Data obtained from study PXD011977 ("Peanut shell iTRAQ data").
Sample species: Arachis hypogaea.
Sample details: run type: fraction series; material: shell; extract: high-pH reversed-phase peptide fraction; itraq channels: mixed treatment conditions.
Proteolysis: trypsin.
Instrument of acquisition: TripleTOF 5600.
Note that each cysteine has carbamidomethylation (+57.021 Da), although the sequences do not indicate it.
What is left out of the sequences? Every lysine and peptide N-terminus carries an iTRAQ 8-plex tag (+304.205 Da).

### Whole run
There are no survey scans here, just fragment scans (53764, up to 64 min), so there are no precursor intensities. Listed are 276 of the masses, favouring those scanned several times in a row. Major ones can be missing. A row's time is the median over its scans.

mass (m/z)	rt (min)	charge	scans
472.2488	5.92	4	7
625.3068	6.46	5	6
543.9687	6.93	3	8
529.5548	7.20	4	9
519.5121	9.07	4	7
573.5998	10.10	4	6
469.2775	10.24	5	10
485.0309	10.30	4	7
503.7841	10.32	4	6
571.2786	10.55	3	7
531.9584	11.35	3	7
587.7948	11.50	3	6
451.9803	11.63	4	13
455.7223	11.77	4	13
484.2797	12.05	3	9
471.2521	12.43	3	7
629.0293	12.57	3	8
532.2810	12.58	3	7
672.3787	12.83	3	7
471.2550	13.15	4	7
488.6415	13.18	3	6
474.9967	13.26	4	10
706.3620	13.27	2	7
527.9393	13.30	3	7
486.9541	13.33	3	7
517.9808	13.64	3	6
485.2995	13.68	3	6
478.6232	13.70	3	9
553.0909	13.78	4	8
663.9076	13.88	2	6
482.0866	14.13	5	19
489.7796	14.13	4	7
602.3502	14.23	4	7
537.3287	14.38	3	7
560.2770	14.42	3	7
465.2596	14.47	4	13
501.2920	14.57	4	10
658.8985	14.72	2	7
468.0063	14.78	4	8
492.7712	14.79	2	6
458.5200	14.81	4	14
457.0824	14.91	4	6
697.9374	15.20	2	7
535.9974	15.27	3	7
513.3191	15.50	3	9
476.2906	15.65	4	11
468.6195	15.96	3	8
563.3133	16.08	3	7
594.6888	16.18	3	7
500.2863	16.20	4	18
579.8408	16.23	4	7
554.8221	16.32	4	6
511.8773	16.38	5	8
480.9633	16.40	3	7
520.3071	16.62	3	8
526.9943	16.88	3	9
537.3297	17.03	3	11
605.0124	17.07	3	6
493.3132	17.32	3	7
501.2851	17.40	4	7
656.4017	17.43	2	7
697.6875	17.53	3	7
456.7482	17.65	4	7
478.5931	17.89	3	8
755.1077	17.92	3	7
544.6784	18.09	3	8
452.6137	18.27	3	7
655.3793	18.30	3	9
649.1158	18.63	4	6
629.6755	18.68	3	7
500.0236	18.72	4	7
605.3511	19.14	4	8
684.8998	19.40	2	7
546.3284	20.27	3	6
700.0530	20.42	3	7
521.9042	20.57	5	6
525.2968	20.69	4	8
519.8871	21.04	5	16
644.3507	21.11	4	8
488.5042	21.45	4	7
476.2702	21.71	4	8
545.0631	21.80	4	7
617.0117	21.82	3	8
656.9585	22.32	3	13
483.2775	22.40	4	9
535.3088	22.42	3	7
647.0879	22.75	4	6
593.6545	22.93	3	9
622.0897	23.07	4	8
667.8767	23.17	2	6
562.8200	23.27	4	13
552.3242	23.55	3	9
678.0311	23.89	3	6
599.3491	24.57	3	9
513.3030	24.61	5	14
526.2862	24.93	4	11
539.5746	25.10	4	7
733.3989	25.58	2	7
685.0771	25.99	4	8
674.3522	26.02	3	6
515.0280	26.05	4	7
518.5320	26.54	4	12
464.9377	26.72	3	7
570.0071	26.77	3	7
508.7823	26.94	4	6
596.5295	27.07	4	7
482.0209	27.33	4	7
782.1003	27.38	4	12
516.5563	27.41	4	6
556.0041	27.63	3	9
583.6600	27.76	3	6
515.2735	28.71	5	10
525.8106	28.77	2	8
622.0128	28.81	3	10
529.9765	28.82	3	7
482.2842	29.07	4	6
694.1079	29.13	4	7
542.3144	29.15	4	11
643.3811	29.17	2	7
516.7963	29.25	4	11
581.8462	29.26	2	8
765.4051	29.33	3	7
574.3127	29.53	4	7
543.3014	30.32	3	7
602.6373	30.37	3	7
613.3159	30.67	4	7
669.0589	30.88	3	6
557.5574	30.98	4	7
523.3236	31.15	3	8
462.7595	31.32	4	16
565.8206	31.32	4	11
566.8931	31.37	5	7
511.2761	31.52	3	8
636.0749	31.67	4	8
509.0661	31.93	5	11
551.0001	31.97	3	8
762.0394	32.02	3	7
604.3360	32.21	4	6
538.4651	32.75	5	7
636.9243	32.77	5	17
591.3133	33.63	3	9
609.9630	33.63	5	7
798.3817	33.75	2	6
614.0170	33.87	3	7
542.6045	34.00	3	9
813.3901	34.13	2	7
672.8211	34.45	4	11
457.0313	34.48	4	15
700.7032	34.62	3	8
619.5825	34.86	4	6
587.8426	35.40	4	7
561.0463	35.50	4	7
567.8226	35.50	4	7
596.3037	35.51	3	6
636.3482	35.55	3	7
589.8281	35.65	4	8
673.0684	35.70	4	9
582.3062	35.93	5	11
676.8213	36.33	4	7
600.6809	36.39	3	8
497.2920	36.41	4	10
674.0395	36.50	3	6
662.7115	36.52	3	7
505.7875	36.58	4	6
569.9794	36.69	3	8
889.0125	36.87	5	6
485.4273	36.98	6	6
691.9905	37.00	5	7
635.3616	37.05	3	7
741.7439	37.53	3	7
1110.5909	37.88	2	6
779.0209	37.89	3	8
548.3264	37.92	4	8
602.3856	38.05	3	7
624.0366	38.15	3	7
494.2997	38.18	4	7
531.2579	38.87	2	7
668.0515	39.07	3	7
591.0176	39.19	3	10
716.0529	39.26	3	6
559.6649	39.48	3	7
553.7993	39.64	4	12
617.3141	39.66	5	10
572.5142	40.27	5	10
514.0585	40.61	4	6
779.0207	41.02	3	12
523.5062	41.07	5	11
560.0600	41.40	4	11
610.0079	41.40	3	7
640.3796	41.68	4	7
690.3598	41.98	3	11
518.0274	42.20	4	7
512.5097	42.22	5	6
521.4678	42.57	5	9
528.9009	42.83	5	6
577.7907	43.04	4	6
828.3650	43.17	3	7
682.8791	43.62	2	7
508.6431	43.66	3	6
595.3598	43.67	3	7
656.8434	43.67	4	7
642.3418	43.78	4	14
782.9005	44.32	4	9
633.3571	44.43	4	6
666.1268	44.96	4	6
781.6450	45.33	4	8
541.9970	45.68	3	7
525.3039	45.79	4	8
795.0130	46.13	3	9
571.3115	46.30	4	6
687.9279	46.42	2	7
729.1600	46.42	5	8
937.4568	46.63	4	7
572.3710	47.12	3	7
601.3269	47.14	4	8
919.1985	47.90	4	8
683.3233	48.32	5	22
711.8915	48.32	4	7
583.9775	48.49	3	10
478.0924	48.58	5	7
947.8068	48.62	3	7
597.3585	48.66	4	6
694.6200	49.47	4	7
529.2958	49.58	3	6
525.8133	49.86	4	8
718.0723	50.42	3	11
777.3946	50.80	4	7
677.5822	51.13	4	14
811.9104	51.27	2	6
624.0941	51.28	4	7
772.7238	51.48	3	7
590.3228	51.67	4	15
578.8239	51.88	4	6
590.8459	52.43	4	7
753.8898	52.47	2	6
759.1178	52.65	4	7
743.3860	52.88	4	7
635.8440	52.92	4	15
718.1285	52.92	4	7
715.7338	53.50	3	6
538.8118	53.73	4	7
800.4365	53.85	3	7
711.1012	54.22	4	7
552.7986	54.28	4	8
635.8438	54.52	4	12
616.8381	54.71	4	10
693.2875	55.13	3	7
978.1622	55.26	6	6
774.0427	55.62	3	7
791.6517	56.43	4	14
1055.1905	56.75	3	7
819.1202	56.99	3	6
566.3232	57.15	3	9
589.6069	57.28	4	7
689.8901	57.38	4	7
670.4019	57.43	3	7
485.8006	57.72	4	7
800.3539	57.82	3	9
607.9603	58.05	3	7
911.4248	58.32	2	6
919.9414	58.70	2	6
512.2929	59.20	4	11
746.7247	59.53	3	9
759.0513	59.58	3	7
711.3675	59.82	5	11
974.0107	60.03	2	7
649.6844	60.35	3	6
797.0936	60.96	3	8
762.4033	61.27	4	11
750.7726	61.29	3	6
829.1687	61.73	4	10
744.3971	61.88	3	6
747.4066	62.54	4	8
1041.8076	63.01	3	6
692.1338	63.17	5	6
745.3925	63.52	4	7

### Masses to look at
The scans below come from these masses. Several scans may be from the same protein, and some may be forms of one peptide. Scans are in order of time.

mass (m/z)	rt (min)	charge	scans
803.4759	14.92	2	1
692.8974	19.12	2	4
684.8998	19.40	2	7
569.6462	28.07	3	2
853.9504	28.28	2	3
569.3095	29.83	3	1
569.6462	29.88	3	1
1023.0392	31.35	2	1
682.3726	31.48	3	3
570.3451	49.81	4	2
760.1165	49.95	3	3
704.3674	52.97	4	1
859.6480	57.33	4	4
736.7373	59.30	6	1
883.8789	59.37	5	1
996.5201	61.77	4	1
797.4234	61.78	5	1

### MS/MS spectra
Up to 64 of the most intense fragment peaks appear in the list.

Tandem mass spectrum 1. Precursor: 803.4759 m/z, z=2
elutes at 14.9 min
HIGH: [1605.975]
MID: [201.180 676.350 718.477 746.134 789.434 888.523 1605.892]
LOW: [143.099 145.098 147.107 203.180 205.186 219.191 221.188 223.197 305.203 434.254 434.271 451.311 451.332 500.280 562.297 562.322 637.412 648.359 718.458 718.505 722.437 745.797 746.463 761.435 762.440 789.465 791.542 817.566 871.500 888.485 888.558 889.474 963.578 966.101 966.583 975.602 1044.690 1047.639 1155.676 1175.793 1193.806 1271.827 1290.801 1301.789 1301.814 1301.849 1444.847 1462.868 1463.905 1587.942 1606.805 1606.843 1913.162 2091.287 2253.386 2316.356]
Peak labels: y1 451.31, y4 718.48, y7 1044.69, b1 434.25, b2 562.32, b3 676.35, b4 789.43, b5 888.52, b8 1155.68, a3 648.36, prec 1605.98
Proposed peptides: {"EQNIVPGIK": "99%"}
Source protein: Fructose-bisphosphate aldolase (Ahy_B09g099913, A0A444XV97)

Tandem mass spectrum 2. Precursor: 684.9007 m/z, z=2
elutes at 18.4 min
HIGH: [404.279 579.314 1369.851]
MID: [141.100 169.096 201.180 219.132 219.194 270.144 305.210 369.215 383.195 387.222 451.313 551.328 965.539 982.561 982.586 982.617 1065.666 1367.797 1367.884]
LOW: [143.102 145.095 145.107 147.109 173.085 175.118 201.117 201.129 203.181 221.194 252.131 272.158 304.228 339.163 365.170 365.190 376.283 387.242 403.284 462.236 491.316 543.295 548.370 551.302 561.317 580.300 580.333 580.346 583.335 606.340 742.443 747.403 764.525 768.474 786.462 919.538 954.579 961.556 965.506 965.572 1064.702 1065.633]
Peak labels: y2 219.13, y4 387.22, y6 583.34, y10 965.54, b1 404.28, b5 786.46, b7 982.59, y3-H2O 272.16, y4-H2O 369.22, a1 376.28, internal-PAT-H2O 252.13, internal-PAT 270.14, internal-PPSTPV 579.31, cleaved tag 305.21
Proposed peptides: {"VPPSTPVPATV": "90%"}
Source protein: AAA+ ATPase domain-containing protein (Ahy_A03g010386, A0A445DM32)

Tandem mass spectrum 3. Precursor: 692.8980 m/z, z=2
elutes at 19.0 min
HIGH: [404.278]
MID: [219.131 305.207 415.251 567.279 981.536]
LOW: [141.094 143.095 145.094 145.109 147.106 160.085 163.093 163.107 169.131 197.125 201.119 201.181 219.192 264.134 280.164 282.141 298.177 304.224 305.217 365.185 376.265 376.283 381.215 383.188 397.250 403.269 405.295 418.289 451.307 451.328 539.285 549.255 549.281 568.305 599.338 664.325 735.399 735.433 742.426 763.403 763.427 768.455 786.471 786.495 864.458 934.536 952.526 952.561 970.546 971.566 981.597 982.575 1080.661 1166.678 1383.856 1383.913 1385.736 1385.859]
Peak labels: y2 219.13, y4 415.25, y6 599.34, y10 981.54, b1 404.28, b5 786.47, b7 970.55, b9 1166.68, y4-H2O 397.25, b5-H2O 768.46, b7-H2O 952.53, a1 376.28, internal-PVT-H2O 280.16, internal-PVT 298.18, internal-PSPV 381.22, internal-PPST 383.19, internal-PPSTPS 567.28
Proposed peptides: {"VPPSTPSPVTV": "90%"}
Source protein: a variant or close relative of AAA+ ATPase domain-containing protein (Ahy_A03g010386, A0A445DM32)

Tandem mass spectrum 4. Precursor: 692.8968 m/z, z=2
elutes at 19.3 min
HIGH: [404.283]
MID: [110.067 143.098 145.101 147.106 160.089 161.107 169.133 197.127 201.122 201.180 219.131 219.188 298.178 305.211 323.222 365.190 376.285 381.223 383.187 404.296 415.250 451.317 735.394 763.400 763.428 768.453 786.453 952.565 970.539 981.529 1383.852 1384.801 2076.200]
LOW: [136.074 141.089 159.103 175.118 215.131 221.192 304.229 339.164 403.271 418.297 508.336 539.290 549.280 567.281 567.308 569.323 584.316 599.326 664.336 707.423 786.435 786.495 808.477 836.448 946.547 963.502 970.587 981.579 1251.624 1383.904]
Same precursor as scan 3 and at about the same time. The peaks in common include that scan's b1, b5, b7, y2, y4 and y6.
Peak labels: y2 219.13, y4 415.25, y6 599.33, b1 404.28, b5 786.45, b7 970.54, y2-H2O 201.12, y10-H2O 963.50, b5-H2O 768.45, a1 376.29, internal-PPST 383.19, cleaved tag 305.21
Proposed peptides: {"VPPSTPSPVTV": "90%"}
Source protein: a variant or close relative of AAA+ ATPase domain-containing protein (Ahy_A03g010386, A0A445DM32)

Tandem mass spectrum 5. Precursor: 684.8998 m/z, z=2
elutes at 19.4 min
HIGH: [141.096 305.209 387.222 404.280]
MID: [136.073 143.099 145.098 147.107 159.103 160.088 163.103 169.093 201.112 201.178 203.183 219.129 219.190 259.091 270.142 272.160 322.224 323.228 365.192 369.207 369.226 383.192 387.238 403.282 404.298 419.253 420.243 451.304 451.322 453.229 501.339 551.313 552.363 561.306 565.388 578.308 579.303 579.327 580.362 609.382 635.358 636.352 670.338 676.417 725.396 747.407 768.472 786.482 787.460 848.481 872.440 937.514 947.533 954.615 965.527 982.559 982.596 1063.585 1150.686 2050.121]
Same precursor as scan 2. Recurring here: scan 2's b1, b7, y4 and y10.
Peak labels: y4 387.22, y10 965.53, b1 404.28, b2 501.34, b7 982.60, b9 1150.69, y3-H2O 272.16, y4-H2O 369.21, y10-H2O 947.53
Proposed peptides: {"VPPSTPVPATV": "90%"}
Source protein: AAA+ ATPase domain-containing protein (Ahy_A03g010386, A0A445DM32)

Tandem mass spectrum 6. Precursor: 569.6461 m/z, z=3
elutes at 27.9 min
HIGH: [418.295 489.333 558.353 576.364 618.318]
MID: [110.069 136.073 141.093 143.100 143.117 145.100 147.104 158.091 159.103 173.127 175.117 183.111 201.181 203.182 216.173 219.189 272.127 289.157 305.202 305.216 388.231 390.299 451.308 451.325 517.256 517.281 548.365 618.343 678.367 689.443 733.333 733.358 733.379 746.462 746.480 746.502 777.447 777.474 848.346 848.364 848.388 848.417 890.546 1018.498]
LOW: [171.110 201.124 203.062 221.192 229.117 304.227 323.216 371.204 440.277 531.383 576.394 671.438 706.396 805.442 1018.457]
Peak labels: y1 175.12, y2 289.16, y3 388.23, y4 517.28, y5 618.32, y6 733.36, y7 848.36, y9 1018.50, b1 418.30, b2 489.33, b3 576.36, b4 689.44, b5 746.48, y1-NH3 158.09, y3-NH3 371.20, b3-H2O 558.35, b4-H2O 671.44, a1 390.30, a3 548.37, internal-SI-CO 173.13, internal-SI-H2O 183.11, internal-SI 201.12, internal-LD 229.12
Proposed peptides: {"LASIGLDN[Deamidated]TEVNR": "99%"}
Source protein: Fructose-bisphosphate aldolase (Ahy_B09g099913, A0A444XV97)

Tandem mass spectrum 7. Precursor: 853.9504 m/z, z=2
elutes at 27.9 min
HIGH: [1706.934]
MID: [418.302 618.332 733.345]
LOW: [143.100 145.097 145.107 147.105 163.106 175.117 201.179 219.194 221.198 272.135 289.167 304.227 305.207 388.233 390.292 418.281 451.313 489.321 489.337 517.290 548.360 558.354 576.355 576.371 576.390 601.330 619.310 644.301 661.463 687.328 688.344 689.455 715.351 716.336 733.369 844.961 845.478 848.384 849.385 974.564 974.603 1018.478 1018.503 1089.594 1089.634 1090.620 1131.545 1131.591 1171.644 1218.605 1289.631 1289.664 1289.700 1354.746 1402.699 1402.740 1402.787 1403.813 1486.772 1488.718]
Same neutral mass as scan 6, in a different charge state and at about the same time. Shared peaks include scan 6's b3, b4, y1, y3, y5, y6, y7 and y9.
Peak labels: y1 175.12, y2 289.17, y3 388.23, y5 618.33, y6 733.35, y7 848.38, y9 1018.48, y10 1131.55, y11 1218.61, y12 1289.63, b1 418.30, b2 489.34, b3 576.37, b4 689.46, b7 974.56, b8 1089.59, y2-NH3 272.14, y6-H2O 715.35, y6-NH3 716.34, b3-H2O 558.35, a4 661.46, prec-H2O^2 844.96, prec 1706.93, y7 iso1 849.39
Proposed peptides: {"LASIGLDN[Deamidated]TEVNR": "98%"}
Source protein: Fructose-bisphosphate aldolase (Ahy_B09g099913, A0A444XV97)

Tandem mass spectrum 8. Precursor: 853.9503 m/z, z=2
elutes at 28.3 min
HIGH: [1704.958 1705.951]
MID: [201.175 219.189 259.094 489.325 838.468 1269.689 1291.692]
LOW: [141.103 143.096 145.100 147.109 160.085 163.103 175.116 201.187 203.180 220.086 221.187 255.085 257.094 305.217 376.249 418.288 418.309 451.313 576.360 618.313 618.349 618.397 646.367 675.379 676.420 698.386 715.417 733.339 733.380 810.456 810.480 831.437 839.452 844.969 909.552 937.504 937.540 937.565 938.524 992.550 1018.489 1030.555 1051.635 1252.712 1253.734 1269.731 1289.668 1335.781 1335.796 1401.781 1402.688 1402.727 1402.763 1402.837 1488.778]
Same precursor as scan 7 and at about the same time. Recurring here: scan 7's b2, b3, y1, y6 and y9.
Peak labels: y1 175.12, y5 618.31, y6 733.34, y9 1018.49, b1 418.29, b2 489.33, b3 576.36, prec-H2O^2 844.97
Proposed peptides: {"LASIGLDN[Deamidated]TEVNR": "65%", "another sequence or form": "35%"}
Source protein: Fructose-bisphosphate aldolase (Ahy_B09g099913, A0A444XV97), if the peptide is right

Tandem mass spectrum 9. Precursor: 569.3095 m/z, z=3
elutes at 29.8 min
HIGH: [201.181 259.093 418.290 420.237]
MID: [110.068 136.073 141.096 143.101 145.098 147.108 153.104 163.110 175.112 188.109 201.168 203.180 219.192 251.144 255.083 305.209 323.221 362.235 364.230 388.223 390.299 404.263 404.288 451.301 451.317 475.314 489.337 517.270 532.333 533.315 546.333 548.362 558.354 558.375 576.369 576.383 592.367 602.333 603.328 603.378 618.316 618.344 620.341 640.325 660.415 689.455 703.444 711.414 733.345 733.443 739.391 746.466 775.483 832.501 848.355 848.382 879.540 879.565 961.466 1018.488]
Relative to scan 7, the neutral mass is about 0.98 Da lighter. Shared peaks include that scan's b2, b3, b4 and y3.
Peak labels: y3 388.22, y4 517.27, y5 618.32, b1 418.29, b2 489.34, b3 576.37, b4 689.46, b5 746.47, b3-H2O 558.35, a1 390.30, a3 548.36, cleaved tag 305.21
Proposed peptides: {"LASIGLDNTEVNR": "98%"}
Source protein: Fructose-bisphosphate aldolase (Ahy_B09g099913, A0A444XV97)

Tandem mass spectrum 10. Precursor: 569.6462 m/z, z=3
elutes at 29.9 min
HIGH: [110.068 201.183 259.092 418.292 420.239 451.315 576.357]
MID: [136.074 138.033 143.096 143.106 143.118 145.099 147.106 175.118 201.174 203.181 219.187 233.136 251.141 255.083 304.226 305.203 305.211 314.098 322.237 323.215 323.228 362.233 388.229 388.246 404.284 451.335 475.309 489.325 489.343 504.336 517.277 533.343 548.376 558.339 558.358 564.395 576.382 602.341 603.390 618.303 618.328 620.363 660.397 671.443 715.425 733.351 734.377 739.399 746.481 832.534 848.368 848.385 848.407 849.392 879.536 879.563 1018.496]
The same precursor as scan 6, but 2 min later. Shared peaks include that scan's b5, y1, y3, y4, y5, y6, y7 and y9.
Peak labels: y1 175.12, y3 388.23, y4 517.28, y5 618.33, y6 733.35, y7 848.37, y9 1018.50, b1 418.29, b2 489.33, b3 576.36, b5 746.48, b3-H2O 558.36, b4-H2O 671.44, a3 548.38, cleaved tag 305.21
Proposed peptides: {"LASIGLDN[Deamidated]TEVNR": "98%"}
Source protein: Fructose-bisphosphate aldolase (Ahy_B09g099913, A0A444XV97)

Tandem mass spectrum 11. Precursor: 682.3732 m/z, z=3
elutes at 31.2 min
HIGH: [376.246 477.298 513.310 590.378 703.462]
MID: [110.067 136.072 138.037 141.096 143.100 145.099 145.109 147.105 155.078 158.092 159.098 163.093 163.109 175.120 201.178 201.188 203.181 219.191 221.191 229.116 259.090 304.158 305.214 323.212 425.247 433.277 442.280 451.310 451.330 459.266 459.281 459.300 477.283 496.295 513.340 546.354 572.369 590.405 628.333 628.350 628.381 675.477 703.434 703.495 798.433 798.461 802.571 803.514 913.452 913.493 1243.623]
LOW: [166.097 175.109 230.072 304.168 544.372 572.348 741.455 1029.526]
Peak labels: y1 175.12, y4 442.28, y5 513.31, y6 628.35, y8 798.43, y9 913.45, b1 376.25, b2 477.30, b3 590.38, b4 703.46, y1-NH3 158.09, y4-NH3 425.25, y5-NH3 496.30, b2-H2O 459.28, b3-H2O 572.37, internal-ID 229.12
Proposed peptides: {"ATILVTNDDGIDAPGLR": "99%"}
Source protein: Survival protein SurE-like phosphatase/nucleotidase domain-containing protein (Ahy_A05g024975, A0A445D7M5)

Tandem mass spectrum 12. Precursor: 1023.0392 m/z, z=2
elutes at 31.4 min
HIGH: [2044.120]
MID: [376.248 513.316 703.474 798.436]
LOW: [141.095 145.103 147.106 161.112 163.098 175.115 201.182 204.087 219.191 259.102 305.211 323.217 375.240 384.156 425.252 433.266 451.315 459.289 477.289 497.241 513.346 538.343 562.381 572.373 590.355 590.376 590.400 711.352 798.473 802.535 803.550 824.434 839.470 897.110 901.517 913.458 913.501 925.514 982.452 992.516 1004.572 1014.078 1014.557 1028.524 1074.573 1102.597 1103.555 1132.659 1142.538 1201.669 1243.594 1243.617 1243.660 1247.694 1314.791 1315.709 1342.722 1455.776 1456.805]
The same neutral mass as scan 11, in a different charge state and at about the same time. Recurring here: that scan's b1, b2, b3, b4, y5, y8 and y9.
Peak labels: y5 513.32, y8 798.44, y9 913.46, y11 1142.54, y12 1243.59, b1 376.25, b2 477.29, b3 590.38, b4 703.47, b5 802.54, b8 1132.66, b9 1247.69, y4-NH3 425.25, b2-H2O 459.29, b3-H2O 572.37, a3 562.38, prec-NH3^2 1014.56, cleaved tag 305.21
Proposed peptides: {"ATILVTNDDGIDAPGLR": "99%"}
Source protein: Survival protein SurE-like phosphatase/nucleotidase domain-containing protein (Ahy_A05g024975, A0A445D7M5)

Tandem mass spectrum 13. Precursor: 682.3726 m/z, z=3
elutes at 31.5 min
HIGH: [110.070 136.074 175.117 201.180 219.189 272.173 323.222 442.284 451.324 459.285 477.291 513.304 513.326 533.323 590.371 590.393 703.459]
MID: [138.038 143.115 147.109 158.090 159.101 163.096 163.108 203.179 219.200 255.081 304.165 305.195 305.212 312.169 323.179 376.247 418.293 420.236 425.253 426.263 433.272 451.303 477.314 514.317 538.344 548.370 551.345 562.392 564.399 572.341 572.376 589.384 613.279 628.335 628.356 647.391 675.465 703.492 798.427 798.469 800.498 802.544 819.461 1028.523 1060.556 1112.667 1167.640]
The same precursor as scan 11 and at about the same time. Recurring here: that scan's b2, b3, b4, y1, y4, y5, y6 and y8.
Peak labels: y1 175.12, y4 442.28, y5 513.30, y6 628.34, y8 798.43, b1 376.25, b2 477.29, b3 590.37, b4 703.46, b5 802.54, y1-NH3 158.09, y4-NH3 425.25, y12-H2O^2 613.28, b2-H2O 459.29, b3-H2O 572.38, a3 562.39, a4 675.47, cleaved tag 305.21
Proposed peptides: {"ATILVTNDDGIDAPGLR": "99%"}
Source protein: Survival protein SurE-like phosphatase/nucleotidase domain-containing protein (Ahy_A05g024975, A0A445D7M5)

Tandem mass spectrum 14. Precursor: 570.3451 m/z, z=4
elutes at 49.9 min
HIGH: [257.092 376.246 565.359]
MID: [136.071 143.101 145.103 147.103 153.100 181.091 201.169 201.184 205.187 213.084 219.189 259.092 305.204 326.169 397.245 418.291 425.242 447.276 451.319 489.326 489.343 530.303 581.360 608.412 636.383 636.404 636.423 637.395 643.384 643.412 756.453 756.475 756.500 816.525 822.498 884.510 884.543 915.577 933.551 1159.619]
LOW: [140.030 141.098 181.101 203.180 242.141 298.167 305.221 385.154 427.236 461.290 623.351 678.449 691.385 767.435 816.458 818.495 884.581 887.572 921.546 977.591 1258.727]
Peak labels: y1 451.32, y2 565.36, y3 678.45, y5 822.50, y6^2 461.29, b1 376.25, b2 489.33, b3 636.40, b9 1258.73, b6-H2O 915.58, a3 608.41, internal-PDL 326.17, internal-VPDL 425.24
Proposed peptides: {"ALFPTVPDLVVSGINK": "99%"}
Source protein: Survival protein SurE-like phosphatase/nucleotidase domain-containing protein (Ahy_A05g024975, A0A445D7M5)

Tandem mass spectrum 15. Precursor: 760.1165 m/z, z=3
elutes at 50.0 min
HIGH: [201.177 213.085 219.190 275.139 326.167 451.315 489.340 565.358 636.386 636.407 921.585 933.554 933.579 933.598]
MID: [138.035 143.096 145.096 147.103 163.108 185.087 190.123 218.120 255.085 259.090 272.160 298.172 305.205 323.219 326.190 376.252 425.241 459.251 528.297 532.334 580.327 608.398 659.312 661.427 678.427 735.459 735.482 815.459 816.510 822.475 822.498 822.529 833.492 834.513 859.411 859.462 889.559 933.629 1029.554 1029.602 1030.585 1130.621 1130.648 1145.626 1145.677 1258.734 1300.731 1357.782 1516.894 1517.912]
Same neutral mass as scan 14, at another charge and at about the same time. Shared peaks include that scan's b1, b3, b9, y1, y2 and y5.
Peak labels: y1 451.32, y2 565.36, y4 735.46, y5 822.50, y6 921.59, b1 376.25, b2 489.34, b3 636.41, b5 834.51, b6 933.58, b9 1258.73, b10 1357.78, y3-NH3 661.43, a3 608.40, internal-VPDL 425.24
Proposed peptides: {"ALFPTVPDLVVSGINK": "99%"}
Source protein: Survival protein SurE-like phosphatase/nucleotidase domain-containing protein (Ahy_A05g024975, A0A445D7M5)

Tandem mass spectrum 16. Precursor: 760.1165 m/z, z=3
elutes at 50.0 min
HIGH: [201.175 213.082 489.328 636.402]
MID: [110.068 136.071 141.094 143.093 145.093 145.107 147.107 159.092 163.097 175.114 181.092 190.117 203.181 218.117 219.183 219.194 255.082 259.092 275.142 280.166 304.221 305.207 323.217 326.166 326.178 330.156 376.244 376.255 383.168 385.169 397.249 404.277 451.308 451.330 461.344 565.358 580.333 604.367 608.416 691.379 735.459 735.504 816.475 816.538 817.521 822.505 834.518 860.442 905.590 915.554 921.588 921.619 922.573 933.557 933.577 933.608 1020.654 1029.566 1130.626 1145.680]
The same precursor as scan 15 and at about the same time. Recurring here: scan 15's b2, b3, b5, b6, y2, y4, y5 and y6.
Peak labels: y2 565.36, y4 735.46, y5 822.51, y6 921.59, y7 1020.65, b1 376.26, b2 489.33, b3 636.40, b5 834.52, b6 933.58, b8 1145.68, b6-H2O 915.55, a2 461.34, a3 608.42
Proposed peptides: {"ALFPTVPDLVVSGINK": "99%"}
Source protein: Survival protein SurE-like phosphatase/nucleotidase domain-containing protein (Ahy_A05g024975, A0A445D7M5)

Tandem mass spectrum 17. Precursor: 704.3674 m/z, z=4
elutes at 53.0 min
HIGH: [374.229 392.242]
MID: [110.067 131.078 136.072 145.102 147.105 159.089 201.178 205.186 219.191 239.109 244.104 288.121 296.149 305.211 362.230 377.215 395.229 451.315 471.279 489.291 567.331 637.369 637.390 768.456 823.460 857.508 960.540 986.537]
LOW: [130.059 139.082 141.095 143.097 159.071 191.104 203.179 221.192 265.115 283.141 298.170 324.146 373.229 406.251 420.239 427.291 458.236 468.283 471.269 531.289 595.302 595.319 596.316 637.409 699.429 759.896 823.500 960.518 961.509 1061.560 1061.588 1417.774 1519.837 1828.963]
Peak labels: y1 451.32, y3 637.39, y4 823.46, y5 960.52, y6 1061.56, y6^2 531.29, y9 1417.77, y10^2 759.90, y12 1828.96, b1 392.24, b2 489.29, b4 699.43, b6 857.51, b7 986.54, b2-H2O 471.28, b5-H2O 768.46, internal-PPLS 395.23, internal-TGWL 458.24, internal-PPLSAE 595.30, cleaved tag 305.21
Proposed peptides: {"SPPLSAEFYTGWLTHWGEK": "99%"}
Source protein: Beta-galactosidase (Ahy_B08g094380, A0A444Y8S4)

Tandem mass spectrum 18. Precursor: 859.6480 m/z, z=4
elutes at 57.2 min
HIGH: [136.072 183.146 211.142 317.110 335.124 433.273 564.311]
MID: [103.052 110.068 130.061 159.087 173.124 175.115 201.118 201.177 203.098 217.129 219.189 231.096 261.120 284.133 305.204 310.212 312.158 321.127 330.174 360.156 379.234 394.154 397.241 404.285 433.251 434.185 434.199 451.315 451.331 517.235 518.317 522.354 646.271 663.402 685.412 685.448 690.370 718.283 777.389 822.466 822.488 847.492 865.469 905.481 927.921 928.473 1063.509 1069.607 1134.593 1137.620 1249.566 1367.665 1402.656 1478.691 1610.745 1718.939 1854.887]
Peak labels: y4 518.32, y6 690.37, y7 777.39, y10 1063.51, y12 1249.57, b1 433.27, b2 564.31, b5 865.47, b10 1402.66
Proposed peptides: {"QMVTTFGMSDIGPWSLMDASAQSGDVIMR": "90%"}
Source protein: AAA+ ATPase domain-containing protein (Ahy_A03g010386, A0A445DM32)

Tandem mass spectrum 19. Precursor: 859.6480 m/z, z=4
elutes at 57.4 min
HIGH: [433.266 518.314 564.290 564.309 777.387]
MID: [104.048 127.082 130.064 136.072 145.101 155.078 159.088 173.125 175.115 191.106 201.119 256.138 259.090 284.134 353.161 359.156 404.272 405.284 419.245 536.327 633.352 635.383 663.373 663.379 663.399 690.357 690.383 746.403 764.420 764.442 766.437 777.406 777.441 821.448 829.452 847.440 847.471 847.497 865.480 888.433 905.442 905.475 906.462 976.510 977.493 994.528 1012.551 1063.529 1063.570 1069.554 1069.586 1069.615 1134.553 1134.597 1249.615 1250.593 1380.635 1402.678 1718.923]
Same precursor as scan 18 and at about the same time. The peaks in common include that scan's b1, b2, b5, b10, y4, y6, y7 and y10.
Peak labels: y3 419.25, y4 518.31, y6 690.36, y7 777.39, y8 905.44, y10 1063.53, y11 1134.55, y13 1380.64, b1 433.27, b2 564.31, b3 663.38, b4 764.42, b5 865.48, b6 1012.55, b7 1069.55, b10 1402.68, y8-NH3 888.43, b4-H2O 746.40, b5-H2O 847.47, b6-H2O 994.53, a2 536.33, a3 635.38, internal-SGDV 359.16
Proposed peptides: {"QMVTTFGMSDIGPWSLMDASAQSGDVIMR": "99%"}
Source protein: AAA+ ATPase domain-containing protein (Ahy_A03g010386, A0A445DM32)

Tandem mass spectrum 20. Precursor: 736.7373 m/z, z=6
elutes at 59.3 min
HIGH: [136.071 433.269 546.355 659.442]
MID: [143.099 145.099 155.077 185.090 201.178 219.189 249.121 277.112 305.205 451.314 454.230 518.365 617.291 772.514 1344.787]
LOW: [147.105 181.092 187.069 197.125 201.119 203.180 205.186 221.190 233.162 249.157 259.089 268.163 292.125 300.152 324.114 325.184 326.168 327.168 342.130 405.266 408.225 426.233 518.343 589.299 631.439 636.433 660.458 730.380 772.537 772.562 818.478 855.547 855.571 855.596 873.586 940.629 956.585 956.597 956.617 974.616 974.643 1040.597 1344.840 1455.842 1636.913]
Peak labels: y1 451.31, y3 940.63, y7 1344.79, y9^2 818.48, b1 433.27, b2 546.36, b3 659.44, b4 772.51, b5 873.59, b6 974.62, y8-NH3 1455.84, b5-H2O 855.57, b6-H2O 956.62, a2 518.37, a3 631.44, internal-GE 187.07, internal-EE 259.09, internal-PGL 268.16, internal-TTP 300.15, internal-PGLG 325.18, internal-PGLGE 454.23, internal-PGLGEY 617.29
Proposed peptides: {"QLLLTTPGLGEYISGSILFEETLYQSTTDGKK": "90%"}
Source protein: Fructose-bisphosphate aldolase (Ahy_B09g099913, A0A444XV97)

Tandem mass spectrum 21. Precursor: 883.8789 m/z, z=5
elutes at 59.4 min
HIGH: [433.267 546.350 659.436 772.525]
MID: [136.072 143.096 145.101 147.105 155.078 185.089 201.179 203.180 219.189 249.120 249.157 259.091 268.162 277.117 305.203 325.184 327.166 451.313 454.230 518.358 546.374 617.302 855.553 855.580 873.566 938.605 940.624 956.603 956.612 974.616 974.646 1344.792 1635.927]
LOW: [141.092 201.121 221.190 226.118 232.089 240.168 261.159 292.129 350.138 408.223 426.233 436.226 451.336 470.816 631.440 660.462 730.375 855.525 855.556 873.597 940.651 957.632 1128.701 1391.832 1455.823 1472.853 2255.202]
The same neutral mass as scan 20, at another charge and at about the same time. Recurring here: scan 20's b1, b2, b3, b4, b5, b6, y1 and y7.
Peak labels: y1 451.31, y3 940.65, y3^2 470.82, y7 1344.79, y8 1472.85, y9 1635.93, y14 2255.20, b1 433.27, b2 546.35, b3 659.44, b4 772.53, b5 873.57, b6 974.62, b8 1128.70, y8-NH3 1455.82, b5-H2O 855.56, b6-H2O 956.61, a2 518.36, a3 631.44, internal-IS 201.12, internal-FE-CO 249.12, internal-EE 259.09, internal-LF 261.16, internal-FE 277.12, internal-YQ 292.13, internal-PGLG 325.18, internal-PGLGE 454.23
Proposed peptides: {"QLLLTTPGLGEYISGSILFEETLYQSTTDGKK": "90%"}
Source protein: Fructose-bisphosphate aldolase (Ahy_B09g099913, A0A444XV97)

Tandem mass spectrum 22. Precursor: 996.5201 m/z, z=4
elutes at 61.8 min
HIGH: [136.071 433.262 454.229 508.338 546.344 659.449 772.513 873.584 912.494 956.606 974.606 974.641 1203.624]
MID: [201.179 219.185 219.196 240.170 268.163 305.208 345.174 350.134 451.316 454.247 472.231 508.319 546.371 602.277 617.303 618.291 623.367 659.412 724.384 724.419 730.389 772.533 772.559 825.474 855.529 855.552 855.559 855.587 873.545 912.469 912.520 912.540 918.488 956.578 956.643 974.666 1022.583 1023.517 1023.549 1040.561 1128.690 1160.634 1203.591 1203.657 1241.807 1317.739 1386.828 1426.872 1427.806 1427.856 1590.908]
Relative to scan 21, the neutral mass is about 432.31 Da lighter. Shared peaks include scan 21's b2, b3, b4, b5, b6, b8 and y1. Shifted by that mass: that scan's y3 to 508.34 (y2 here), y7 to 912.49 (y6 here), y8 to 1040.56 (y7 here), y9 to 1203.62 (y8 here).
Peak labels: y1 451.32, y2 508.34, y3 623.37, y4 724.42, y5 825.47, y6 912.49, y7 1040.56, y8 1203.62, b2 546.34, b3 659.45, b4 772.51, b5 873.58, b6 974.61, b8 1128.69, b11 1427.86, b12 1590.91, y7-NH3 1023.52, b5-H2O 855.56, b6-H2O 956.61, internal-PGL 268.16, internal-ISGS 345.17, internal-GEY 350.13, internal-PGLGE 454.23
Proposed peptides: {"QLLLTTPGLGEYISGSILFEETLYQSTTDGK": "99%"}
Source protein: Fructose-bisphosphate aldolase (Ahy_B09g099913, A0A444XV97)

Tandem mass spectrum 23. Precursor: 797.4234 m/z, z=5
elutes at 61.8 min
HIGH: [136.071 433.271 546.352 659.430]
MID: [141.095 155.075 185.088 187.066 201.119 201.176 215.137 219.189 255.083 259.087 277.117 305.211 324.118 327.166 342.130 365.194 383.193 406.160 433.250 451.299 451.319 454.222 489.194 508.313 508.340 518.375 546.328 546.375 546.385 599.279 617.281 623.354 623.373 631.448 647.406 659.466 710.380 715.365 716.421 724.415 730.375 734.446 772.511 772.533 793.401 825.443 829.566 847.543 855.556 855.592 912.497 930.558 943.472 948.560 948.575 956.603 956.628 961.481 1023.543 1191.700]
The same neutral mass as scan 22, at another charge and at about the same time. Recurring here: scan 22's b2, y1, y2, y3, y4 and y6.
Peak labels: y1 451.32, y2 508.34, y3 623.37, y4 724.42, y6 912.50, b1 433.27, b2 546.35, b3 659.43, b4 772.53, y7-NH3 1023.54, b5-H2O 855.56, b6-H2O 956.60, a3 631.45, internal-FEE 406.16, cleaved tag 305.21
Proposed peptides: {"QLLLTTPGLGEYISGSILFEETLYQSTTDGK": "90%"}
Source protein: Fructose-bisphosphate aldolase (Ahy_B09g099913, A0A444XV97)

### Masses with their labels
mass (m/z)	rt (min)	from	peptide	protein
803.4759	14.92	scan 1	EQNIVPGIK	Fructose-bisphosphate aldolase (A0A444XV97)
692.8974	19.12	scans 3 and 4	VPPSTPSPVTV	a variant or close relative of AAA+ ATPase domain-containing protein (A0A445DM32)
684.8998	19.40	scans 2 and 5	VPPSTPVPATV	AAA+ ATPase domain-containing protein (A0A445DM32)
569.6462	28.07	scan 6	LASIGLDN[Deamidated]TEVNR	Fructose-bisphosphate aldolase (A0A444XV97)
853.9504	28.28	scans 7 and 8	LASIGLDN[Deamidated]TEVNR	Fructose-bisphosphate aldolase (A0A444XV97)
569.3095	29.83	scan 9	LASIGLDNTEVNR	Fructose-bisphosphate aldolase (A0A444XV97)
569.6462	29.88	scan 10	LASIGLDN[Deamidated]TEVNR	Fructose-bisphosphate aldolase (A0A444XV97)
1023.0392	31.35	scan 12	ATILVTNDDGIDAPGLR	Survival protein SurE-like phosphatase/nucleotidase domain-containing protein (A0A445D7M5)
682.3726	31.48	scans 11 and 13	ATILVTNDDGIDAPGLR	Survival protein SurE-like phosphatase/nucleotidase domain-containing protein (A0A445D7M5)
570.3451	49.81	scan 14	ALFPTVPDLVVSGINK	Survival protein SurE-like phosphatase/nucleotidase domain-containing protein (A0A445D7M5)
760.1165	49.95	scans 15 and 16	ALFPTVPDLVVSGINK	Survival protein SurE-like phosphatase/nucleotidase domain-containing protein (A0A445D7M5)
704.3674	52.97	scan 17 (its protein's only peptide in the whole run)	SPPLSAEFYTGWLTHWGEK	Beta-galactosidase (A0A444Y8S4) (rests on one peptide)
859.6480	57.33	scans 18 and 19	QMVTTFGMSDIGPWSLMDASAQSGDVIMR	AAA+ ATPase domain-containing protein (A0A445DM32)
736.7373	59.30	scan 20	QLLLTTPGLGEYISGSILFEETLYQSTTDGKK	Fructose-bisphosphate aldolase (A0A444XV97)
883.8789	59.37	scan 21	QLLLTTPGLGEYISGSILFEETLYQSTTDGKK	Fructose-bisphosphate aldolase (A0A444XV97)
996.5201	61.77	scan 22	QLLLTTPGLGEYISGSILFEETLYQSTTDGK	Fructose-bisphosphate aldolase (A0A444XV97)
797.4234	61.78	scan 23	QLLLTTPGLGEYISGSILFEETLYQSTTDGK	Fructose-bisphosphate aldolase (A0A444XV97)

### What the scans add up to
- Scans 1, 6, 7, 9, 10, 20, 21, 22 and 23: 4 peptides of Fructose-bisphosphate aldolase (Ahy_B09g099913, A0A444XV97). These scans cover residues 79-91, 96-127 and 134-142 of its 394 residues. Scan 8 may belong here too.
- Scans 2, 3, 4, 5, 18 and 19: 3 peptides of AAA+ ATPase domain-containing protein (Ahy_A03g010386, A0A445DM32) or of its close relatives.
- Scans 11, 12, 13, 14, 15 and 16: 2 peptides of Survival protein SurE-like phosphatase/nucleotidase domain-containing protein (Ahy_A05g024975, A0A445D7M5). These scans cover residues 57-73 and 139-154 of its 353 residues.